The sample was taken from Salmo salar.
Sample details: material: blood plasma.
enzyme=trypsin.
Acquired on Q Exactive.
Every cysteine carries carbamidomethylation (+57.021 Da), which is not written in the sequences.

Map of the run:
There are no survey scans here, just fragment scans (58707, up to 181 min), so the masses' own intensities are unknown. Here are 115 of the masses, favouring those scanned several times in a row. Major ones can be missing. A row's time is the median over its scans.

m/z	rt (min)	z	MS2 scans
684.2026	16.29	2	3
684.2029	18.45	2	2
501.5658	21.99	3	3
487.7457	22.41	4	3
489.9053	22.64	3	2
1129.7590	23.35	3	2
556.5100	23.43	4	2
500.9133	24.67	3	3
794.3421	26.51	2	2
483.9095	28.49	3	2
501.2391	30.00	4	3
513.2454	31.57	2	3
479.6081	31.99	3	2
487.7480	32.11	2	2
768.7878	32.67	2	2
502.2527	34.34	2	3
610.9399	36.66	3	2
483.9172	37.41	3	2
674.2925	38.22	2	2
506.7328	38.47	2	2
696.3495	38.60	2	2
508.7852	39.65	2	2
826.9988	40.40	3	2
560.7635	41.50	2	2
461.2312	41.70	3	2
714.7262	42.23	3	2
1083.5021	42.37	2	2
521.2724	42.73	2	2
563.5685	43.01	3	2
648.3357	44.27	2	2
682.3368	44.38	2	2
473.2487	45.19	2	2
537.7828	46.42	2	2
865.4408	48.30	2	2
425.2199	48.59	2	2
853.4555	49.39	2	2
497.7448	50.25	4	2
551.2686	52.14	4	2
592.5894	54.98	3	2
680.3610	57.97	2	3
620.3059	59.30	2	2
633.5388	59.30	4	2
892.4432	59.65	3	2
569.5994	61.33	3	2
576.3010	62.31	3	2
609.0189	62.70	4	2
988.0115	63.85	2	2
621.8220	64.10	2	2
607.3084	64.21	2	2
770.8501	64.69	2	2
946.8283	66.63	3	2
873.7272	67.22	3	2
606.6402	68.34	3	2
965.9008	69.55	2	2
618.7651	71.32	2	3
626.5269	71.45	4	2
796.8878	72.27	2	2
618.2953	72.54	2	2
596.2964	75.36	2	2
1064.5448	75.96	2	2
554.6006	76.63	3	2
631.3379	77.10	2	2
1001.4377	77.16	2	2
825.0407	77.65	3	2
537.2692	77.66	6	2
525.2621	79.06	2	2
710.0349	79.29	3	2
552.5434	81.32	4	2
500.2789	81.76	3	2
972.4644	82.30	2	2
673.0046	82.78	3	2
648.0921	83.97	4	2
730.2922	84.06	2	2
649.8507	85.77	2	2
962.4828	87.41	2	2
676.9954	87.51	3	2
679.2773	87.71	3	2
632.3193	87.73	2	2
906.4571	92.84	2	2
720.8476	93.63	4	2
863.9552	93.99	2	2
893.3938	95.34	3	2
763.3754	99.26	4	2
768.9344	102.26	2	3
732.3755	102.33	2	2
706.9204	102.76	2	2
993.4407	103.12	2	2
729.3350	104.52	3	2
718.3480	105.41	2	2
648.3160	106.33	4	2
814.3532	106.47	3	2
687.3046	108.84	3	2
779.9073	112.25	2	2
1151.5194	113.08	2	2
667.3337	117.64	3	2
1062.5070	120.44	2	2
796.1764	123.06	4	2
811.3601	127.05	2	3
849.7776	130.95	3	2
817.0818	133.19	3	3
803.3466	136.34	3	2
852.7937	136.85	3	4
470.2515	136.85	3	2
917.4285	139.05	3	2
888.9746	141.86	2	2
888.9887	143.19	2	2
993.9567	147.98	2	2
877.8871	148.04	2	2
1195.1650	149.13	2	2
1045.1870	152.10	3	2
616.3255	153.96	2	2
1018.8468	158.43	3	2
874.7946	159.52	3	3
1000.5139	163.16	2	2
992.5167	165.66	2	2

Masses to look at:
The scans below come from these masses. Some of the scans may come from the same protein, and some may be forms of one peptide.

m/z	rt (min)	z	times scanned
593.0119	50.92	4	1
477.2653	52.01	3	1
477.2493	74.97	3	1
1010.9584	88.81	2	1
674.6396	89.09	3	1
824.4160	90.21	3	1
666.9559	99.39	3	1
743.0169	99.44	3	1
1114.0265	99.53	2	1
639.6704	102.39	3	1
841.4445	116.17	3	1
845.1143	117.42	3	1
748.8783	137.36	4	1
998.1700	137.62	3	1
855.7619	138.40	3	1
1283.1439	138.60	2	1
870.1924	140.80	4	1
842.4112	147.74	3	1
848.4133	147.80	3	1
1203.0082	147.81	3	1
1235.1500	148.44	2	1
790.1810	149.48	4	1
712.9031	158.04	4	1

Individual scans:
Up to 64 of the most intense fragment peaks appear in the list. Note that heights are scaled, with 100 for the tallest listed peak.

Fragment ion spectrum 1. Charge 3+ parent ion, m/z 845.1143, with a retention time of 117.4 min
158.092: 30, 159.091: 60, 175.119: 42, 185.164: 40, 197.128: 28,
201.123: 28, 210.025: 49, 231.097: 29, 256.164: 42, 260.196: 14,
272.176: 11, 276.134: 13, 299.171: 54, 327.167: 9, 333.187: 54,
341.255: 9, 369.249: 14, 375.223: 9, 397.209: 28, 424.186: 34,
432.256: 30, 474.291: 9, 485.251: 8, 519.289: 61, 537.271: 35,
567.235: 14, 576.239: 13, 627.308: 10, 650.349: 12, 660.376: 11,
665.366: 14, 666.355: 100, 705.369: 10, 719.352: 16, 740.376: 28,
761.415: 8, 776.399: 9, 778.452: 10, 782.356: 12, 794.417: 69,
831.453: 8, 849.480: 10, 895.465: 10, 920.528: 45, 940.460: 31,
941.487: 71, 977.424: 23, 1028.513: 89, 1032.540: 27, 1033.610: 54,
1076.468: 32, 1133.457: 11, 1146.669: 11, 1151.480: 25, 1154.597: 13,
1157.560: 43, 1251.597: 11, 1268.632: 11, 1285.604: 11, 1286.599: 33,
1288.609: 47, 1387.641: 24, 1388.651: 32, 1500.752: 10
Possible peptides:
1. IAALKPYYLLTEESFQFSVSAR [confident, 99%]
Annotation: 175.119 y1+; 333.187 y3+; 432.256 y4+; 519.289 y5+; 666.355 y6+; 794.417 y7+; 941.487 y8+; 1028.513 y9+; 1157.560 y10+; 1286.599 y11+; 1387.641 y12+; 1500.752 y13+; 256.164 b3+; 369.249 b4+; 920.528 b8+; 1033.610 b9+; 158.092 y1-NH3+; 776.399 y7-H2O+; 341.255 a4+; 231.097 internal TE; 276.134 internal FQ; 424.186 internal PYY; 537.271 internal PYYL; 1388.651 y12+ M+1

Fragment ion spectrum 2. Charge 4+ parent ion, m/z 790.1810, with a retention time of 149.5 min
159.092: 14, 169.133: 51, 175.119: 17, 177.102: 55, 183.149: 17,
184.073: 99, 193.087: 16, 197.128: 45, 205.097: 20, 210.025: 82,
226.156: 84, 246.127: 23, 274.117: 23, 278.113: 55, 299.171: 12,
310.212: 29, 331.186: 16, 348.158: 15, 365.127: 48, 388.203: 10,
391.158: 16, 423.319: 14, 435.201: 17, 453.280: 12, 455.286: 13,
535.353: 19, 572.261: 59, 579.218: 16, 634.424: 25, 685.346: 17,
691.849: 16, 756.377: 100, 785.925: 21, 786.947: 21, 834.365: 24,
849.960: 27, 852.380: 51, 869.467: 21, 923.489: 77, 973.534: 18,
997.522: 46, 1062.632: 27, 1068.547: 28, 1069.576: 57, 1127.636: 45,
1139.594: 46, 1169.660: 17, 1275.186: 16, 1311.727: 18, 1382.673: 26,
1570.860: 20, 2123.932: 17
Possible peptides:
1. GFCIAEPKPLVVFQDFFVSLRLPYSVK selected as M+1 [fairly confident, 90%]
Annotation: 1062.632 y9+; 1570.860 y13+; 785.925 y13++; 849.960 y14++; 923.489 y15++; 1127.636 y19++; 205.097 b2+; 365.127 b3+; 1311.727 b12+; 1139.594 b20-NH3++; 177.102 a2+; 310.212 internal PLV; 348.158 internal PYS; 391.158 internal FQD; 634.424 internal PKPLVV

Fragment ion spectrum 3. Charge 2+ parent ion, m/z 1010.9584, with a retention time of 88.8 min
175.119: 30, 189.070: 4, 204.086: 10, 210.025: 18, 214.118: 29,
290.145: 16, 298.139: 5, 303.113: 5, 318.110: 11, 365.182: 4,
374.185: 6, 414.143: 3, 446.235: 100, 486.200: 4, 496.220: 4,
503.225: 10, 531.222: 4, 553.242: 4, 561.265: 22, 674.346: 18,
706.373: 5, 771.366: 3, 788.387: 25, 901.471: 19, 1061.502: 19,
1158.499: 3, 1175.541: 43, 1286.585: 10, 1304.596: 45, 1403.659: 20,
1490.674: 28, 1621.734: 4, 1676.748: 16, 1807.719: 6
Possible peptides:
1. GGVMGESVENCLNLDGVDR [confident, 99%]
Annotation: 175.119 y1+; 290.145 y2+; 446.235 y4+; 561.265 y5+; 674.346 y6+; 788.387 y7+; 901.471 y8+; 1061.502 y9+; 1175.541 y10+; 1304.596 y11+; 1403.659 y12+; 1490.674 y13+; 1676.748 y15+; 214.118 b3+; 531.222 b6+; 771.366 y7-NH3+; 1286.585 y11-H2O+; 503.225 a6+; 189.070 internal MG; 318.110 internal MGE

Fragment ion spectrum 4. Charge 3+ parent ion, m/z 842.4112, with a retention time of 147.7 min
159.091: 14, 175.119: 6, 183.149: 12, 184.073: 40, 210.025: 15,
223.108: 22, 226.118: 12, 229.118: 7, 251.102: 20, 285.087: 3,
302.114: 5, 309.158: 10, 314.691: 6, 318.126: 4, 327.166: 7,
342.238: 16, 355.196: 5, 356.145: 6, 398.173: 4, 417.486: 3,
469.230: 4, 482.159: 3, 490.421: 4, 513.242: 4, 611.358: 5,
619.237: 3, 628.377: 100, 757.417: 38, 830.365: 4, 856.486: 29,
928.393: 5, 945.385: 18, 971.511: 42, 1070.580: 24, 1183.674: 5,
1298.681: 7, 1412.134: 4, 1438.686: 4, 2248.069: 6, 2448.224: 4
Possible peptides:
1. SYFPQTWMWDIVDVEPSGLVR [confident, 99%]
Annotation: 175.119 y1+; 628.377 y6+; 314.691 y6++; 757.417 y7+; 856.486 y8+; 971.511 y9+; 1070.580 y10+; 1183.674 y11+; 1298.681 y12+; 251.102 b2+; 398.173 b3+; 223.108 a2+; 226.118 internal PQ; 229.118 internal DI; 302.114 internal WD; 318.126 internal WM; 327.166 internal PQT; 355.196 internal PSGL; 513.242 internal PQTW; 830.365 internal PQTWMW; 159.091 imm W

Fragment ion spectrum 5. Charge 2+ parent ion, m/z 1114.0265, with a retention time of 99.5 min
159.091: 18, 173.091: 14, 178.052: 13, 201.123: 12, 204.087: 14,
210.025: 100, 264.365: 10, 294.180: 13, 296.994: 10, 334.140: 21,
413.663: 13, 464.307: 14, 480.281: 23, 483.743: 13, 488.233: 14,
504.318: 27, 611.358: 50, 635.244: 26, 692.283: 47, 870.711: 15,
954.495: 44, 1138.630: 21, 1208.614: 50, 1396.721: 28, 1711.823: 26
Possible peptides:
1. TADDIGEEEEAIDEVSVHLR [fairly confident, 90%]
Annotation: 611.358 y5+; 954.495 y8+; 1138.630 y10+; 1396.721 y12+; 1711.823 y15+; 173.091 b2+

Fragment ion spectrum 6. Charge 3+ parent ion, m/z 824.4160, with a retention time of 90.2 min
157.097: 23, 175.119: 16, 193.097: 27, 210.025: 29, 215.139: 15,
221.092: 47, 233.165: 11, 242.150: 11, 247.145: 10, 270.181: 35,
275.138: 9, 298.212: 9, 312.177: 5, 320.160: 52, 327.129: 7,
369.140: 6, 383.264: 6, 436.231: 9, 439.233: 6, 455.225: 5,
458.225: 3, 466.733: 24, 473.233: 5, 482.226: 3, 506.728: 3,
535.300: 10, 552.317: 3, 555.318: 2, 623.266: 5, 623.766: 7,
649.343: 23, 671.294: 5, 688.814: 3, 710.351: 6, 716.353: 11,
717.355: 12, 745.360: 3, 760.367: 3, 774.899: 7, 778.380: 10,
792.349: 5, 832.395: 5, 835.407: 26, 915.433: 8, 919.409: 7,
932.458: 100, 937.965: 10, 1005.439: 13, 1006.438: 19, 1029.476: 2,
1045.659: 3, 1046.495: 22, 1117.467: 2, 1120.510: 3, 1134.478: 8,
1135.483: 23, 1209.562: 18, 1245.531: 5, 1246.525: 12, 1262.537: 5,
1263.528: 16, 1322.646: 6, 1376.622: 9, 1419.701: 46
Possible peptides:
1. GYVFIQTDKPIYNPGENVNFR [confident, 99%]
Annotation: 175.119 y1+; 436.231 y3+; 535.300 y4+; 649.343 y5+; 778.380 y6+; 835.407 y7+; 932.458 y8+; 466.733 y8++; 1046.495 y9+; 1209.562 y10+; 1322.646 y11+; 1419.701 y12+; 710.351 y12++; 221.092 b2+; 320.160 b3+; 760.367 y6-H2O+; 915.433 y8-NH3+; 1029.476 y9-NH3+; 193.097 a2+; 242.150 internal IQ; 247.145 internal VF; 458.225 internal IQTD; 473.233 internal QTDK

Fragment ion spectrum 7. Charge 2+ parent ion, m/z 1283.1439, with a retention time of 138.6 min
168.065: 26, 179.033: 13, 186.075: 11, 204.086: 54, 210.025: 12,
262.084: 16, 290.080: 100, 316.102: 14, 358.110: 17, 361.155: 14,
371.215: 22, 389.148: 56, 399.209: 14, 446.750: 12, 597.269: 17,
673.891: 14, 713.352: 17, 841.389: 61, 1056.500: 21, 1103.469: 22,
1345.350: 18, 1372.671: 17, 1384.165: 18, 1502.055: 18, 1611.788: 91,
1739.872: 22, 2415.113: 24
Possible peptides:
1. QISPMGLVQPAAAVVFDYYNPER [tentative, 60%]
Annotation: 841.389 y6+; 1103.469 y8+; 1372.671 y11+; 1611.788 y14+; 1739.872 y15+; 713.352 y12-H2O++; 597.269 b6-NH3+; 399.209 internal PMGL

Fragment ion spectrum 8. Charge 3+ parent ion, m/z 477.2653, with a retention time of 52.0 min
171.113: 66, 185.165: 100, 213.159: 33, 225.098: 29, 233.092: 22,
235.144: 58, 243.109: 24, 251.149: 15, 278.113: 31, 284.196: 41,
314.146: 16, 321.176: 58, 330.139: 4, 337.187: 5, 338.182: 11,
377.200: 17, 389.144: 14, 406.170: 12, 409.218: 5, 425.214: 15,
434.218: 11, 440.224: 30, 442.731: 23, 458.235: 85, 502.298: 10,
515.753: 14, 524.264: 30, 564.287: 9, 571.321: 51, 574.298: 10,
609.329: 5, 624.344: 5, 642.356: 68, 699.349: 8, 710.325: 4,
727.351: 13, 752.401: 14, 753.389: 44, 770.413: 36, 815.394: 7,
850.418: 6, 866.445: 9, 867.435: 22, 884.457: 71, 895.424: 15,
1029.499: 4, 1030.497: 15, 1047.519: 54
Possible peptides:
1. GLLVYNQALHSSK [confident, 99%]
Annotation: 321.176 y3+; 458.235 y4+; 571.321 y5+; 642.356 y6+; 770.413 y7+; 884.457 y8+; 442.731 y8++; 1047.519 y9+; 524.264 y9++; 171.113 b2+; 284.196 b3+; 440.224 y4-H2O+; 624.344 y6-H2O+; 752.401 y7-H2O+; 753.389 y7-NH3+; 377.200 y7-NH3++; 866.445 y8-H2O+; 867.435 y8-NH3+; 434.218 y8-NH3++; 1030.497 y9-NH3+; 515.753 y9-NH3++; 185.165 internal LV-CO; 213.159 internal LV; 225.098 internal HS; 243.109 internal NQ; 251.149 internal LH; 278.113 internal YN; 314.146 internal NQA; 338.182 internal LHS; 406.170 internal YNQ; 409.218 internal ALHS; 425.214 internal LHSS

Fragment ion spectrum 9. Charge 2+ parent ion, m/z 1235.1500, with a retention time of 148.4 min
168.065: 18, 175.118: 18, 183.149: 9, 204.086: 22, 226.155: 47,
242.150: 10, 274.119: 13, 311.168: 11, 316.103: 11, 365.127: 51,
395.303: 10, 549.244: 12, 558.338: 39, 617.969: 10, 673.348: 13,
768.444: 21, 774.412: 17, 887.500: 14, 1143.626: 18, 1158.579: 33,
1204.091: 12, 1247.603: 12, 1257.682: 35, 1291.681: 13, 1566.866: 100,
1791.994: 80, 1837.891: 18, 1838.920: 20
Possible peptides:
1. GFCIAEPKPLVVFQDFFVSLR [fairly confident, 90%]
Annotation: 175.118 y1+; 768.444 y6+; 1158.579 y9+; 1257.682 y10+; 1566.866 y13+; 1791.994 y15+; 365.127 b3+; 549.244 b5+; 887.500 y15-H2O++; 226.155 internal PK; 274.119 internal CI

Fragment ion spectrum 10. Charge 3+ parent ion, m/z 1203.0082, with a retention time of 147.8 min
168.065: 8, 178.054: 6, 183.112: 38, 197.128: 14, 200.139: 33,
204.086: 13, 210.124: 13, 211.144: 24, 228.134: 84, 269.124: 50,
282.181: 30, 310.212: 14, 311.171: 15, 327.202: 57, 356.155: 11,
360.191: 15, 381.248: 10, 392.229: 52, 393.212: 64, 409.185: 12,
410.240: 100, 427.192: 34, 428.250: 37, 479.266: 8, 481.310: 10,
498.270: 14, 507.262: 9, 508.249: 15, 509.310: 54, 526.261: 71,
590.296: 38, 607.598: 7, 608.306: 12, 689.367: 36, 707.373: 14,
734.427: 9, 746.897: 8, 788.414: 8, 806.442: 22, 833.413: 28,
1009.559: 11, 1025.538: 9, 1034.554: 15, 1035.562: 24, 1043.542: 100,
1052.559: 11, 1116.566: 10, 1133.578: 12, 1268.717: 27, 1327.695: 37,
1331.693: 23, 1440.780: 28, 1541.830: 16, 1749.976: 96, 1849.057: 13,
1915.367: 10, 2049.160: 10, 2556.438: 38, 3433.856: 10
Possible peptides:
1. QVVTVPGNSAVPVYFTVVPLVIGNIPIHVDAYTK [fairly confident, 90%]
Annotation: 833.413 y7+; 1043.542 y9+; 1327.695 y12+; 1440.780 y13+; 1749.976 y16+; 1849.057 y17+; 2049.160 y19+; 228.134 b2+; 327.202 b3+; 428.250 b4+; 1052.559 b11+; 393.212 y3-H2O+; 1025.538 y9-H2O+; 210.124 b2-H2O+; 410.240 b4-H2O+; 509.310 b5-H2O+; 1034.554 b11-H2O+; 200.139 a2+; 197.128 internal VP; 211.144 internal PL; 269.124 internal PGN; 310.212 internal VPL; 356.155 internal PGNS; 360.191 internal PVY; 427.192 internal PGNSA; 507.262 internal PVYF; 526.261 internal PGNSAV; 608.306 internal PVYFT; 707.373 internal PVYFTV

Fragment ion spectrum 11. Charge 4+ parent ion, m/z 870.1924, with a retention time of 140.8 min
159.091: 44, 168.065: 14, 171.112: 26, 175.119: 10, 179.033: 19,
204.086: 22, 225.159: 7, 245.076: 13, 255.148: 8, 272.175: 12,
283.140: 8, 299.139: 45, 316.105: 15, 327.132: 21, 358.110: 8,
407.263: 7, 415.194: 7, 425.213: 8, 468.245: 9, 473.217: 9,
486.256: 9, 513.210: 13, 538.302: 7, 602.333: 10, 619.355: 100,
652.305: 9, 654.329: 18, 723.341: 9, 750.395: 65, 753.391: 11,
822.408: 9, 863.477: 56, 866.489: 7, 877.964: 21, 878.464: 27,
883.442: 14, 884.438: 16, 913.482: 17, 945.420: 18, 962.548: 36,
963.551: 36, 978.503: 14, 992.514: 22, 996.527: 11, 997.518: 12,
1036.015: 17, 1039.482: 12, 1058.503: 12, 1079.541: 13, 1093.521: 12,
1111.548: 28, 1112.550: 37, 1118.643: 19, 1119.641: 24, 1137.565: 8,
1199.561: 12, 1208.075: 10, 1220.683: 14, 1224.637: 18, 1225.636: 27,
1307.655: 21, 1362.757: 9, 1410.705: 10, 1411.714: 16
Possible peptides:
1. IVASFTNHPM[+15.9949]SNSSVEFEVKEYVLPMFEVK selected as M+3 [doubtful, 30%]
Annotation: 750.395 y6+; 863.477 y7+; 962.548 y8+; 1137.565 y19++; 619.355 b6+; 1411.714 b25++; 963.551 y8+ M+1

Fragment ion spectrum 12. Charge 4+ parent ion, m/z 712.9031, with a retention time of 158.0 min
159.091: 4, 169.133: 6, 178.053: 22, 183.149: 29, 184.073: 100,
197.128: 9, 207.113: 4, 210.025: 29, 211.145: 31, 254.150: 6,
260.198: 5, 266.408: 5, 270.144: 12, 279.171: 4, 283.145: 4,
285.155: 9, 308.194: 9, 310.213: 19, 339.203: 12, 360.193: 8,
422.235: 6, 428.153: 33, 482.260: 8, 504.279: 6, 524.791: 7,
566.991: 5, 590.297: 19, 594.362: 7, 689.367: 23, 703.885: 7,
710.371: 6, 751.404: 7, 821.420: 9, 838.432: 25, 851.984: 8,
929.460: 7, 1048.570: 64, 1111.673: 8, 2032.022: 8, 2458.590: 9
Possible peptides:
1. STVPVYFTVVPLVIGNIPIQVEAYTK selected as M+1 [tentative, 55%]
Annotation: 482.260 y4+; 710.371 y6+; 838.432 y7+; 1048.570 y9+; 524.791 y9++; 821.420 y7-NH3+; 270.144 b3-H2O+; 285.155 internal IGN; 310.213 internal VPL; 339.203 internal PIQ; 360.193 internal PVY; 594.362 internal PLVIGN

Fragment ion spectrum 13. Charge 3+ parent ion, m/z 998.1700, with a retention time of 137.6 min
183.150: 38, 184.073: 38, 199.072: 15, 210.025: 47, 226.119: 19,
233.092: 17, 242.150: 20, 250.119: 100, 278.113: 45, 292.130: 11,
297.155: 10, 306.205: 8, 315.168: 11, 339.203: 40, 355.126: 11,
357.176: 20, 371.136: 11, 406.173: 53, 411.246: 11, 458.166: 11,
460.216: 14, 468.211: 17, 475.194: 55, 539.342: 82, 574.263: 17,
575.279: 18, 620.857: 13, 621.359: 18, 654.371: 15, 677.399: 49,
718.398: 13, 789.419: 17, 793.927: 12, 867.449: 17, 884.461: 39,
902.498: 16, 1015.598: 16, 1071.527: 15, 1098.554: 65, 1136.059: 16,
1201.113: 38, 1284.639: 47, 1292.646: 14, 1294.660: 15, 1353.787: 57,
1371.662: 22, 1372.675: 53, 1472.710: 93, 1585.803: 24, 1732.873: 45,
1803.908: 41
Possible peptides:
1. NYQSVLQDAGLAFITSWVDTEDHVRK [fairly confident, 90%]
Annotation: 539.342 y4+; 654.371 y5+; 884.461 y7+; 1098.554 y9+; 1284.639 y10+; 1371.662 y11+; 1472.710 y12+; 1585.803 y13+; 1732.873 y14+; 1803.908 y15+; 1201.113 y21++; 278.113 b2+; 406.173 b3+; 1071.527 y19-H2O++; 1136.059 y20-NH3++; 475.194 b4-H2O+; 574.263 b5-H2O+; 250.119 a2+; 242.150 internal LQ; 292.130 internal YQ; 297.155 internal QSV-H2O; 315.168 internal QSV; 357.176 internal LQD

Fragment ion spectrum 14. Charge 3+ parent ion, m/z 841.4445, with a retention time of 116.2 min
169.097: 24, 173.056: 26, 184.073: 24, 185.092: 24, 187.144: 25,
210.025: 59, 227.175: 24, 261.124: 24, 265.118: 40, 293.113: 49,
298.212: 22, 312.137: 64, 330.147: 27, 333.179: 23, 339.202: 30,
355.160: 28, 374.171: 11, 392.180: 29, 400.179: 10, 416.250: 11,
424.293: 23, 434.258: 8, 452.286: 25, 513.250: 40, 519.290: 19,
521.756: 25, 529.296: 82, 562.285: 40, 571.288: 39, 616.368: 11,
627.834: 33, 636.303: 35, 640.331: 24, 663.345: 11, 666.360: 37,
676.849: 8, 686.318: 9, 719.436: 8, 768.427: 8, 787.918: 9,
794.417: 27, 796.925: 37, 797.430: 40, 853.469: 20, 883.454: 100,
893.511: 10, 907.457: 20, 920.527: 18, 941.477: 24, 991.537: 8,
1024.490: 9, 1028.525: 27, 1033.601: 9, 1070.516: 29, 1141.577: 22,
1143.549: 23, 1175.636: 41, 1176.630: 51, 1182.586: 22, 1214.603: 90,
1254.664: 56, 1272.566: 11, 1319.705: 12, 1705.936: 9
Possible peptides:
1. IAALKPYYLLTEDSFQFSVSAR selected as M+3 [fairly confident, 90%]
Annotation: 519.290 y5+; 666.360 y6+; 794.417 y7+; 941.477 y8+; 1028.525 y9+; 1143.549 y10+; 920.527 b8+; 1033.601 b9+

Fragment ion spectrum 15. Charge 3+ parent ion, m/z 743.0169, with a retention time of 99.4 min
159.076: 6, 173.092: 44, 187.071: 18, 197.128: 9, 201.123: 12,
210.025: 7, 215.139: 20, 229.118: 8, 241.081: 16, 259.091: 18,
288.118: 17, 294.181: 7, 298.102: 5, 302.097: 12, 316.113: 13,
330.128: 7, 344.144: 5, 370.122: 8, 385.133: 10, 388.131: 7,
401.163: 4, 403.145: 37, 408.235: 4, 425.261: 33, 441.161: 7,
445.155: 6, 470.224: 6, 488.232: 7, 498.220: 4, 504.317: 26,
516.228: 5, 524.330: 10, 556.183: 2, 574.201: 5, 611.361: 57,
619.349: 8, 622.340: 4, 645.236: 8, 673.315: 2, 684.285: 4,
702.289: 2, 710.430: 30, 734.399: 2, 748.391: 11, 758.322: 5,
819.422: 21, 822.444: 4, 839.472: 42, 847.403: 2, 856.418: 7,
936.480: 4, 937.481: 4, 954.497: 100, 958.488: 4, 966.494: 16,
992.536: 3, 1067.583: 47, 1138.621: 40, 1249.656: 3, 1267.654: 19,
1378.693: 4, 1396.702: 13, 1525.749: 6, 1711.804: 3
The same neutral mass as scan 5, in a different charge state and at about the same time. Shared peaks include that scan's b2+, y5+, y8+, y10+, y12+ and y15+.
Possible peptides:
1. TADDIGEEEEAIDEVSVHLR [confident, 99%]
Annotation: 425.261 y3+; 524.330 y4+; 611.361 y5+; 710.430 y6+; 839.472 y7+; 954.497 y8+; 1067.583 y9+; 1138.621 y10+; 1267.654 y11+; 1396.702 y12+; 1525.749 y13+; 1711.804 y15+; 173.092 b2+; 288.118 b3+; 403.145 b4+; 516.228 b5+; 702.289 b7+; 408.235 y3-NH3+; 822.444 y7-NH3+; 936.480 y8-H2O+; 1249.656 y11-H2O+; 1378.693 y12-H2O+; 847.403 y15-H2O++; 385.133 b4-H2O+; 498.220 b5-H2O+; 684.285 b7-H2O+; 488.232 a5+; 159.076 internal AD-CO; 187.071 internal AD; 201.123 internal DI-CO; 229.118 internal DI; 241.081 internal EE-H2O; 259.091 internal EE; 298.102 internal GEE-H2O; 302.097 internal ADD; 316.113 internal GEE; 330.128 internal EEA; 344.144 internal DDI; 370.122 internal EEE-H2O; 388.131 internal EEE; 401.163 internal DDIG; 445.155 internal GEEE; 937.481 y8-H2O+ M+1

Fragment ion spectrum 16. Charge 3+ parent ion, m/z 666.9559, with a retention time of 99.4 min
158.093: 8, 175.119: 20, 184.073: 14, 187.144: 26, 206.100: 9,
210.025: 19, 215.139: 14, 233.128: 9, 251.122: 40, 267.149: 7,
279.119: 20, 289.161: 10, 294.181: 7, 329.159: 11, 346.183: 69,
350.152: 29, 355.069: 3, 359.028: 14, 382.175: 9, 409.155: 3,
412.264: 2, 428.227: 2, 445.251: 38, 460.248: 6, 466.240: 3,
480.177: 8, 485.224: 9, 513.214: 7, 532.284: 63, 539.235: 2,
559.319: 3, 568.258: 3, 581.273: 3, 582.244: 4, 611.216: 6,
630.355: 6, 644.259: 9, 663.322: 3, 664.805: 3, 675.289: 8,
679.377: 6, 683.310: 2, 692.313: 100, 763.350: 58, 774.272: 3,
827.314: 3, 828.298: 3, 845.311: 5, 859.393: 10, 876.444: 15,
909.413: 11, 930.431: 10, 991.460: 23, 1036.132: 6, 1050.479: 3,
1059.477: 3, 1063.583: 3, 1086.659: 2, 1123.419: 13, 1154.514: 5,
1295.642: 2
Possible peptides:
1. MFAYMNSYDLACSVGGGR [confident, 99%]
Annotation: 175.119 y1+; 289.161 y3+; 346.183 y4+; 445.251 y5+; 532.284 y6+; 692.313 y7+; 763.350 y8+; 382.175 y8++; 991.460 y10+; 1154.514 y11+; 279.119 b2+; 350.152 b3+; 513.214 b4+; 644.259 b5+; 1123.419 b9+; 158.093 y1-NH3+; 329.159 y4-NH3+; 428.227 y5-NH3+; 675.289 y7-NH3+; 827.314 b7-H2O+; 828.298 b7-NH3+; 251.122 a2+; 485.224 a4+; 409.155 internal YMN

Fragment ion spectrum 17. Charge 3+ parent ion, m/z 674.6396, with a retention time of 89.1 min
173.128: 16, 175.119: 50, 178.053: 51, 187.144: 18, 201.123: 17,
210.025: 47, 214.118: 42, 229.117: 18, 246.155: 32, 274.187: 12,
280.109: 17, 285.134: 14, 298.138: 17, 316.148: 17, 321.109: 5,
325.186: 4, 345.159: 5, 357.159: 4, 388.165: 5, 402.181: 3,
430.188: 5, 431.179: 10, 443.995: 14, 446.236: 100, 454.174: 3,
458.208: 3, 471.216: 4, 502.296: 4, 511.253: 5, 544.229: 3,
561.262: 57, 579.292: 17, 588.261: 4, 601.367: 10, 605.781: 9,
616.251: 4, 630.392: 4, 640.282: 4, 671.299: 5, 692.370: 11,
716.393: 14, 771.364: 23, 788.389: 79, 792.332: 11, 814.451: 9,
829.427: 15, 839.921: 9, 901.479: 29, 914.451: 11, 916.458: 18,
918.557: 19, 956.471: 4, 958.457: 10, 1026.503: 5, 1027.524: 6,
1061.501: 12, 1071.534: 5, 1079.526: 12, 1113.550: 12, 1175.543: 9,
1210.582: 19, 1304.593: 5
Possible peptides:
1. GGVMGESVENCLNLDGVDR selected as M+1 [confident, 99%]
Annotation: 175.119 y1+; 446.236 y4+; 561.262 y5+; 788.389 y7+; 901.479 y8+; 1061.501 y9+; 1175.543 y10+; 1304.593 y11+; 214.118 b3+; 345.159 b4+; 402.181 b5+; 771.364 y7-NH3+; 201.123 internal VE-CO; 229.117 internal VE; 298.138 internal ESV-H2O; 316.148 internal ESV; 388.165 internal NCL

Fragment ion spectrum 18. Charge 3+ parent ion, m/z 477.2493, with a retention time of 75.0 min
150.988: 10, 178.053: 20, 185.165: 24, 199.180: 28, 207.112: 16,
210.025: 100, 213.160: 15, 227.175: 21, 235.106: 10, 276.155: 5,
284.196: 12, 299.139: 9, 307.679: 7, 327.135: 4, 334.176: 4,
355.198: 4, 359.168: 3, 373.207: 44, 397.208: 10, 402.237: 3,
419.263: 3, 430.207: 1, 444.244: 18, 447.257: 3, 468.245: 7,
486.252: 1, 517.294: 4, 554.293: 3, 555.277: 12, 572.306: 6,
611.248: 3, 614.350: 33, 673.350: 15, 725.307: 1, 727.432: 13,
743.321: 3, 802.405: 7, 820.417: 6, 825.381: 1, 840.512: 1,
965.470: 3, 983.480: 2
Possible peptides:
1. LVAYYFTQAPEK [confident, 99%]
Annotation: 276.155 y2+; 373.207 y3+; 444.244 y4+; 572.306 y5+; 673.350 y6+; 820.417 y7+; 983.480 y8+; 213.160 b2+; 284.196 b3+; 447.257 b4+; 355.198 y3-H2O+; 554.293 y5-H2O+; 555.277 y5-NH3+; 802.405 y7-H2O+; 965.470 y8-H2O+; 185.165 a2+; 419.263 a4+; 334.176 internal VAY

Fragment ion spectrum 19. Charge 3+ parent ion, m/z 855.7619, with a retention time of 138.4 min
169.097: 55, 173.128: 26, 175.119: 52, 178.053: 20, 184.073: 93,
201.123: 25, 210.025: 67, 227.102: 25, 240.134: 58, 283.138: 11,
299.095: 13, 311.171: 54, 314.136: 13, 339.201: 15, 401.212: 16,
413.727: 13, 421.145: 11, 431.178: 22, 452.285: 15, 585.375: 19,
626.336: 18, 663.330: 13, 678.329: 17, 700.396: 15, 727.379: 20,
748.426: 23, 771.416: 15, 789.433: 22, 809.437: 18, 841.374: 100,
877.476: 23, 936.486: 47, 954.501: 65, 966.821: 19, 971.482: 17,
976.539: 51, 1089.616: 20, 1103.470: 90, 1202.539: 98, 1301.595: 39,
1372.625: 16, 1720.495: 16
Possible peptides:
1. QISPMGLVQPAAAVVFDYYNPER [fairly confident, 90%]
Annotation: 175.119 y1+; 401.212 y3+; 678.329 y5+; 841.374 y6+; 1103.470 y8+; 1202.539 y9+; 1301.595 y10+; 1372.625 y11+; 727.379 b7+; 954.501 b9+; 311.171 b3-H2O+; 809.437 b8-NH3+; 936.486 b9-H2O+; 169.097 internal PA; 173.128 internal IS-CO; 201.123 internal IS; 227.102 internal PE; 240.134 internal PAA

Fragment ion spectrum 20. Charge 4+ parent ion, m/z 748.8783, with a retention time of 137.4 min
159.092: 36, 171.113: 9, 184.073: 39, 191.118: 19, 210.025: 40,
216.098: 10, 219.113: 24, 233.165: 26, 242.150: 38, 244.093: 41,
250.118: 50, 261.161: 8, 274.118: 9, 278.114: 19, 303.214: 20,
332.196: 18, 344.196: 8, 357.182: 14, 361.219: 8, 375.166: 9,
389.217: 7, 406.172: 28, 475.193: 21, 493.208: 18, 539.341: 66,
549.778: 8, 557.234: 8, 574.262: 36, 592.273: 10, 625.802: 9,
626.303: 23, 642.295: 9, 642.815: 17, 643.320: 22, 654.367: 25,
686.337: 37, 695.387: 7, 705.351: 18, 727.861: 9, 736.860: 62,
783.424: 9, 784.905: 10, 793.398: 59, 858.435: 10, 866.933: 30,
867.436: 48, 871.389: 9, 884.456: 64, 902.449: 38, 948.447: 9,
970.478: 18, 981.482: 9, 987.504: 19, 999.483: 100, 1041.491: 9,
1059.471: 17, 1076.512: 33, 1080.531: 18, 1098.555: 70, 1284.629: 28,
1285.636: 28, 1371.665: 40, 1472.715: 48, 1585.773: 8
The same neutral mass as scan 13, in a different charge state and at about the same time. Shared peaks include scan 13's y4+, y5+, y7+, y9+, y10+, y11+, y12+ and y13+.
Possible peptides:
1. NYQSVLQDAGLAFITSWVDTEDHVRK [confident, 99%]
Annotation: 303.214 y2+; 539.341 y4+; 654.367 y5+; 884.456 y7+; 999.483 y8+; 1098.555 y9+; 549.778 y9++; 1284.629 y10+; 642.815 y10++; 1371.665 y11+; 686.337 y11++; 1472.715 y12+; 736.860 y12++; 1585.773 y13+; 793.398 y13++; 866.933 y14++; 902.449 y15++; 987.504 y17++; 1080.531 y19++; 278.114 b2+; 406.172 b3+; 493.208 b4+; 592.273 b5+; 705.351 b6+; 948.447 b8+; 1076.512 b10+; 867.436 y7-NH3+; 981.482 y8-H2O+; 727.861 y12-H2O++; 858.435 y14-NH3++; 1285.636 y23-NH3++; 475.193 b4-H2O+; 574.262 b5-H2O+; 1059.471 b10-NH3+; 250.118 a2+; 171.113 internal GL; 191.118 internal AF-CO; 216.098 internal QS; 219.113 internal AF; 233.165 internal FI-CO; 242.150 internal LQ; 244.093 internal QD; 261.161 internal FI; 274.118 internal SW; 332.196 internal LAF; 375.166 internal TSW; 389.217 internal GLAF; 159.092 imm W; 643.320 y10++ M+1

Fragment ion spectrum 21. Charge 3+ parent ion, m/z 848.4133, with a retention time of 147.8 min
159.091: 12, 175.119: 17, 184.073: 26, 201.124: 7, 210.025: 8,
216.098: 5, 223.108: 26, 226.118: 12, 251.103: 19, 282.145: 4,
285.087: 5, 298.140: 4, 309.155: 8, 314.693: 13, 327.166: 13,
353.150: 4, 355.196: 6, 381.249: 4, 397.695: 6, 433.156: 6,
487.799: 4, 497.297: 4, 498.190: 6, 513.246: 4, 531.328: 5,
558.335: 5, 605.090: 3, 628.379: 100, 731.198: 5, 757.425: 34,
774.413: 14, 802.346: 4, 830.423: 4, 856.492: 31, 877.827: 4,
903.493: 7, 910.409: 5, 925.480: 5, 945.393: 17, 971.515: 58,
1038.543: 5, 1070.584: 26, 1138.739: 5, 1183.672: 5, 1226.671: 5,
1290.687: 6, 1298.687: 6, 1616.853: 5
Possible peptides:
1. SYFPQTWM[+15.9949]WDIVDVEPSGLVR selected as M+2 [leaning, 80%]
2. SYFPQTWMW[+15.9949]DIVDVEPSGLVR selected as M+2 [doubtful, 15%]
Positional isomers that this scan does not fully resolve.
Annotation for the leading candidate: 175.119 y1+; 531.328 y5+; 628.379 y6+; 314.693 y6++; 757.425 y7+; 856.492 y8+; 971.515 y9+; 1070.584 y10+; 1183.672 y11+; 1298.687 y12+; 251.103 b2+; 910.409 b7+; 223.108 a2+; 226.118 internal PQ; 309.155 internal PQT-H2O; 327.166 internal PQT; 355.196 internal PSGL; 513.246 internal PQTW; 159.091 imm W

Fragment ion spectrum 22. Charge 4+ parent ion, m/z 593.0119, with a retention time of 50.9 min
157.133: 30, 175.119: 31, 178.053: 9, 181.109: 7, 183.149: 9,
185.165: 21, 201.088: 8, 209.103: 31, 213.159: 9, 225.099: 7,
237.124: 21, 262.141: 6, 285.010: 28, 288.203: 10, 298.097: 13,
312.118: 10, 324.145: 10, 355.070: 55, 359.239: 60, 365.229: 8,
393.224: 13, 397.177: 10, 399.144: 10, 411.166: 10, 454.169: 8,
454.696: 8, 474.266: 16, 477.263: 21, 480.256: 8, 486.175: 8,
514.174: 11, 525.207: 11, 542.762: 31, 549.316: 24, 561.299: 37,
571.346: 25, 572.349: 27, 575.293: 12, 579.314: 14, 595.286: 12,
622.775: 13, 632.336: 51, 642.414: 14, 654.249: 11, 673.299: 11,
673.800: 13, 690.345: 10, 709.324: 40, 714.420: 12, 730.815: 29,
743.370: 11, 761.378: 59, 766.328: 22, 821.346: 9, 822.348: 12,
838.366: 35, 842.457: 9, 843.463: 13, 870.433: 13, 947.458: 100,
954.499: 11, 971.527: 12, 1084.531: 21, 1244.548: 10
Possible peptides:
1. ALAHSDNEADTCHWEASDALR [confident, 99%]
Annotation: 175.119 y1+; 288.203 y2+; 359.239 y3+; 474.266 y4+; 561.299 y5+; 632.336 y6+; 761.378 y7+; 947.458 y8+; 542.762 y9++; 1244.548 y10+; 622.775 y10++; 673.299 y11++; 730.815 y12++; 766.328 y13++; 393.224 b4+; 480.256 b5+; 595.286 b6+; 709.324 b7+; 838.366 b8+; 743.370 y7-H2O+; 822.348 y14-NH3++; 821.346 b8-NH3+; 157.133 a2+; 365.229 a4+; 181.109 internal AH-CO; 201.088 internal EA; 209.103 internal AH; 225.099 internal HS; 298.097 internal CH; 324.145 internal HW; 399.144 internal TCH; 454.169 internal HSDN; 514.174 internal DTCH; 673.800 y11++ M+1

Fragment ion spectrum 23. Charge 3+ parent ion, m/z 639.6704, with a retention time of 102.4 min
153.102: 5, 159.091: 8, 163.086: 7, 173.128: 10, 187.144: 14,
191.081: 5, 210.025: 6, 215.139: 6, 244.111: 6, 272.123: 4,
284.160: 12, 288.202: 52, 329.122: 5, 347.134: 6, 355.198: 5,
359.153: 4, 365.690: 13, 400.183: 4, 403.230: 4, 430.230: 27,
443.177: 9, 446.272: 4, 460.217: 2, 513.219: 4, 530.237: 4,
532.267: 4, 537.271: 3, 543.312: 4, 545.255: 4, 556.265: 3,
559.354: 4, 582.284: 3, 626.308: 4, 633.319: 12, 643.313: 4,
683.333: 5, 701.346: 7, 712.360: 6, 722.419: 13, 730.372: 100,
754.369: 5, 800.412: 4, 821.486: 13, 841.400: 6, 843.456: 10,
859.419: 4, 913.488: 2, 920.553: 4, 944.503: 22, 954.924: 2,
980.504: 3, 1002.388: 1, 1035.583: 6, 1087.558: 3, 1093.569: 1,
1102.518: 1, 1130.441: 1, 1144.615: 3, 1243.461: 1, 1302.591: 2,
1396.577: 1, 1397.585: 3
Possible peptides:
1. TSIQDGVASITLPTEDLR selected as M+1 [confident, 99%]
Annotation: 288.202 y2+; 403.230 y3+; 532.267 y4+; 633.319 y5+; 730.372 y6+; 365.690 y6++; 843.456 y7+; 944.503 y8+; 1144.615 y10+; 430.230 b4+; 545.255 b5+; 701.346 b7+; 859.419 b9+; 712.360 y6-H2O+; 284.160 b3-H2O+; 683.333 b7-H2O+; 754.369 b8-H2O+; 841.400 b9-H2O+; 187.144 internal IT-CO; 215.139 internal IT; 272.123 internal DGV; 400.183 internal QDGV; 443.177 internal PTED

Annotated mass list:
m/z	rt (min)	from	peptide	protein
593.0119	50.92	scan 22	ALAHSDNEADTCHWEASDALR	a variant or close relative of Complement C4-B (A0A1S3NRS7)
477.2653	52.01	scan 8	GLLVYNQALHSSK	Complement C4-B (A0A1S3NRS7)
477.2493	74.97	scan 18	LVAYYFTQAPEK	Complement C4-B (A0A1S3NRS7)
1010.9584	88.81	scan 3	GGVMGESVENCLNLDGVDR	Complement C4-B (A0A1S3NRS7)
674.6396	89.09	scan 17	GGVMGESVENCLNLDGVDR selected as M+1	Complement C4-B (A0A1S3NRS7)
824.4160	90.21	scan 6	GYVFIQTDKPIYNPGENVNFR	Complement C4-B (A0A1S3NRS7)
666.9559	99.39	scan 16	MFAYMNSYDLACSVGGGR	Complement C4-B (A0A1S3NRS7)
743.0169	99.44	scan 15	TADDIGEEEEAIDEVSVHLR	a variant or close relative of Complement C4-B (A0A1S3NRS7)
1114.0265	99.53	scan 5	TADDIGEEEEAIDEVSVHLR	a variant or close relative of Complement C4-B (A0A1S3NRS7)
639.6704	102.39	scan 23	TSIQDGVASITLPTEDLR selected as M+1	Complement C4-B (A0A1S3NRS7)
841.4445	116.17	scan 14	IAALKPYYLLTEDSFQFSVSAR selected as M+3	a variant or close relative of Complement C4-B (A0A1S3NRS7)
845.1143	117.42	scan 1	IAALKPYYLLTEESFQFSVSAR	Complement C4-B (A0A1S3NRS7)
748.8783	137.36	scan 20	NYQSVLQDAGLAFITSWVDTEDHVRK	Complement C4-B (A0A1S3NRS7)
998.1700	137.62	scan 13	NYQSVLQDAGLAFITSWVDTEDHVRK	Complement C4-B (A0A1S3NRS7)
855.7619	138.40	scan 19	QISPMGLVQPAAAVVFDYYNPER	a variant or close relative of Complement C4-B (A0A1S3NRS7)
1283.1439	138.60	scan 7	QISPMGLVQPAAAVVFDYYNPER (uncertain)	a variant or close relative of Complement C4-B (A0A1S3NRS7), if the peptide is right
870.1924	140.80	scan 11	IVASFTNHPM[+15.9949]SNSSVEFEVKEYVLPMFEVK selected as M+3 (only a guess)	a variant or close relative of Complement C4-B (A0A1S3NRS7), if the peptide is right
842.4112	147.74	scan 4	SYFPQTWMWDIVDVEPSGLVR	Complement C4-B (A0A1S3NRS7)
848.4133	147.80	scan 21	SYFPQTWM[+15.9949]WDIVDVEPSGLVR selected as M+2 (site uncertain)	Complement C4-B (A0A1S3NRS7)
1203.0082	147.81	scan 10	QVVTVPGNSAVPVYFTVVPLVIGNIPIHVDAYTK	a variant or close relative of Complement C4-B (A0A1S3NRS7)
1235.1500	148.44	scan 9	GFCIAEPKPLVVFQDFFVSLR	Complement C4-B (A0A1S3NRS7)
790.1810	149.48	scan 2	GFCIAEPKPLVVFQDFFVSLRLPYSVK selected as M+1	Complement C4-B (A0A1S3NRS7)
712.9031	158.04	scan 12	STVPVYFTVVPLVIGNIPIQVEAYTK selected as M+1 (uncertain)	Complement C4-B (A0A1S3NRS7), if the peptide is right

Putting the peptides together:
- Scans 1, 2, 3, 4, 5, 6, 8, 9, 10, 13, 14, 15, 16, 17, 18, 19, 20, 21, 22 and 23: 16 peptides of Complement C4-B (LOC106581002, A0A1S3NRS7) or of its close relatives. Scans 7, 11 and 12 may belong here too.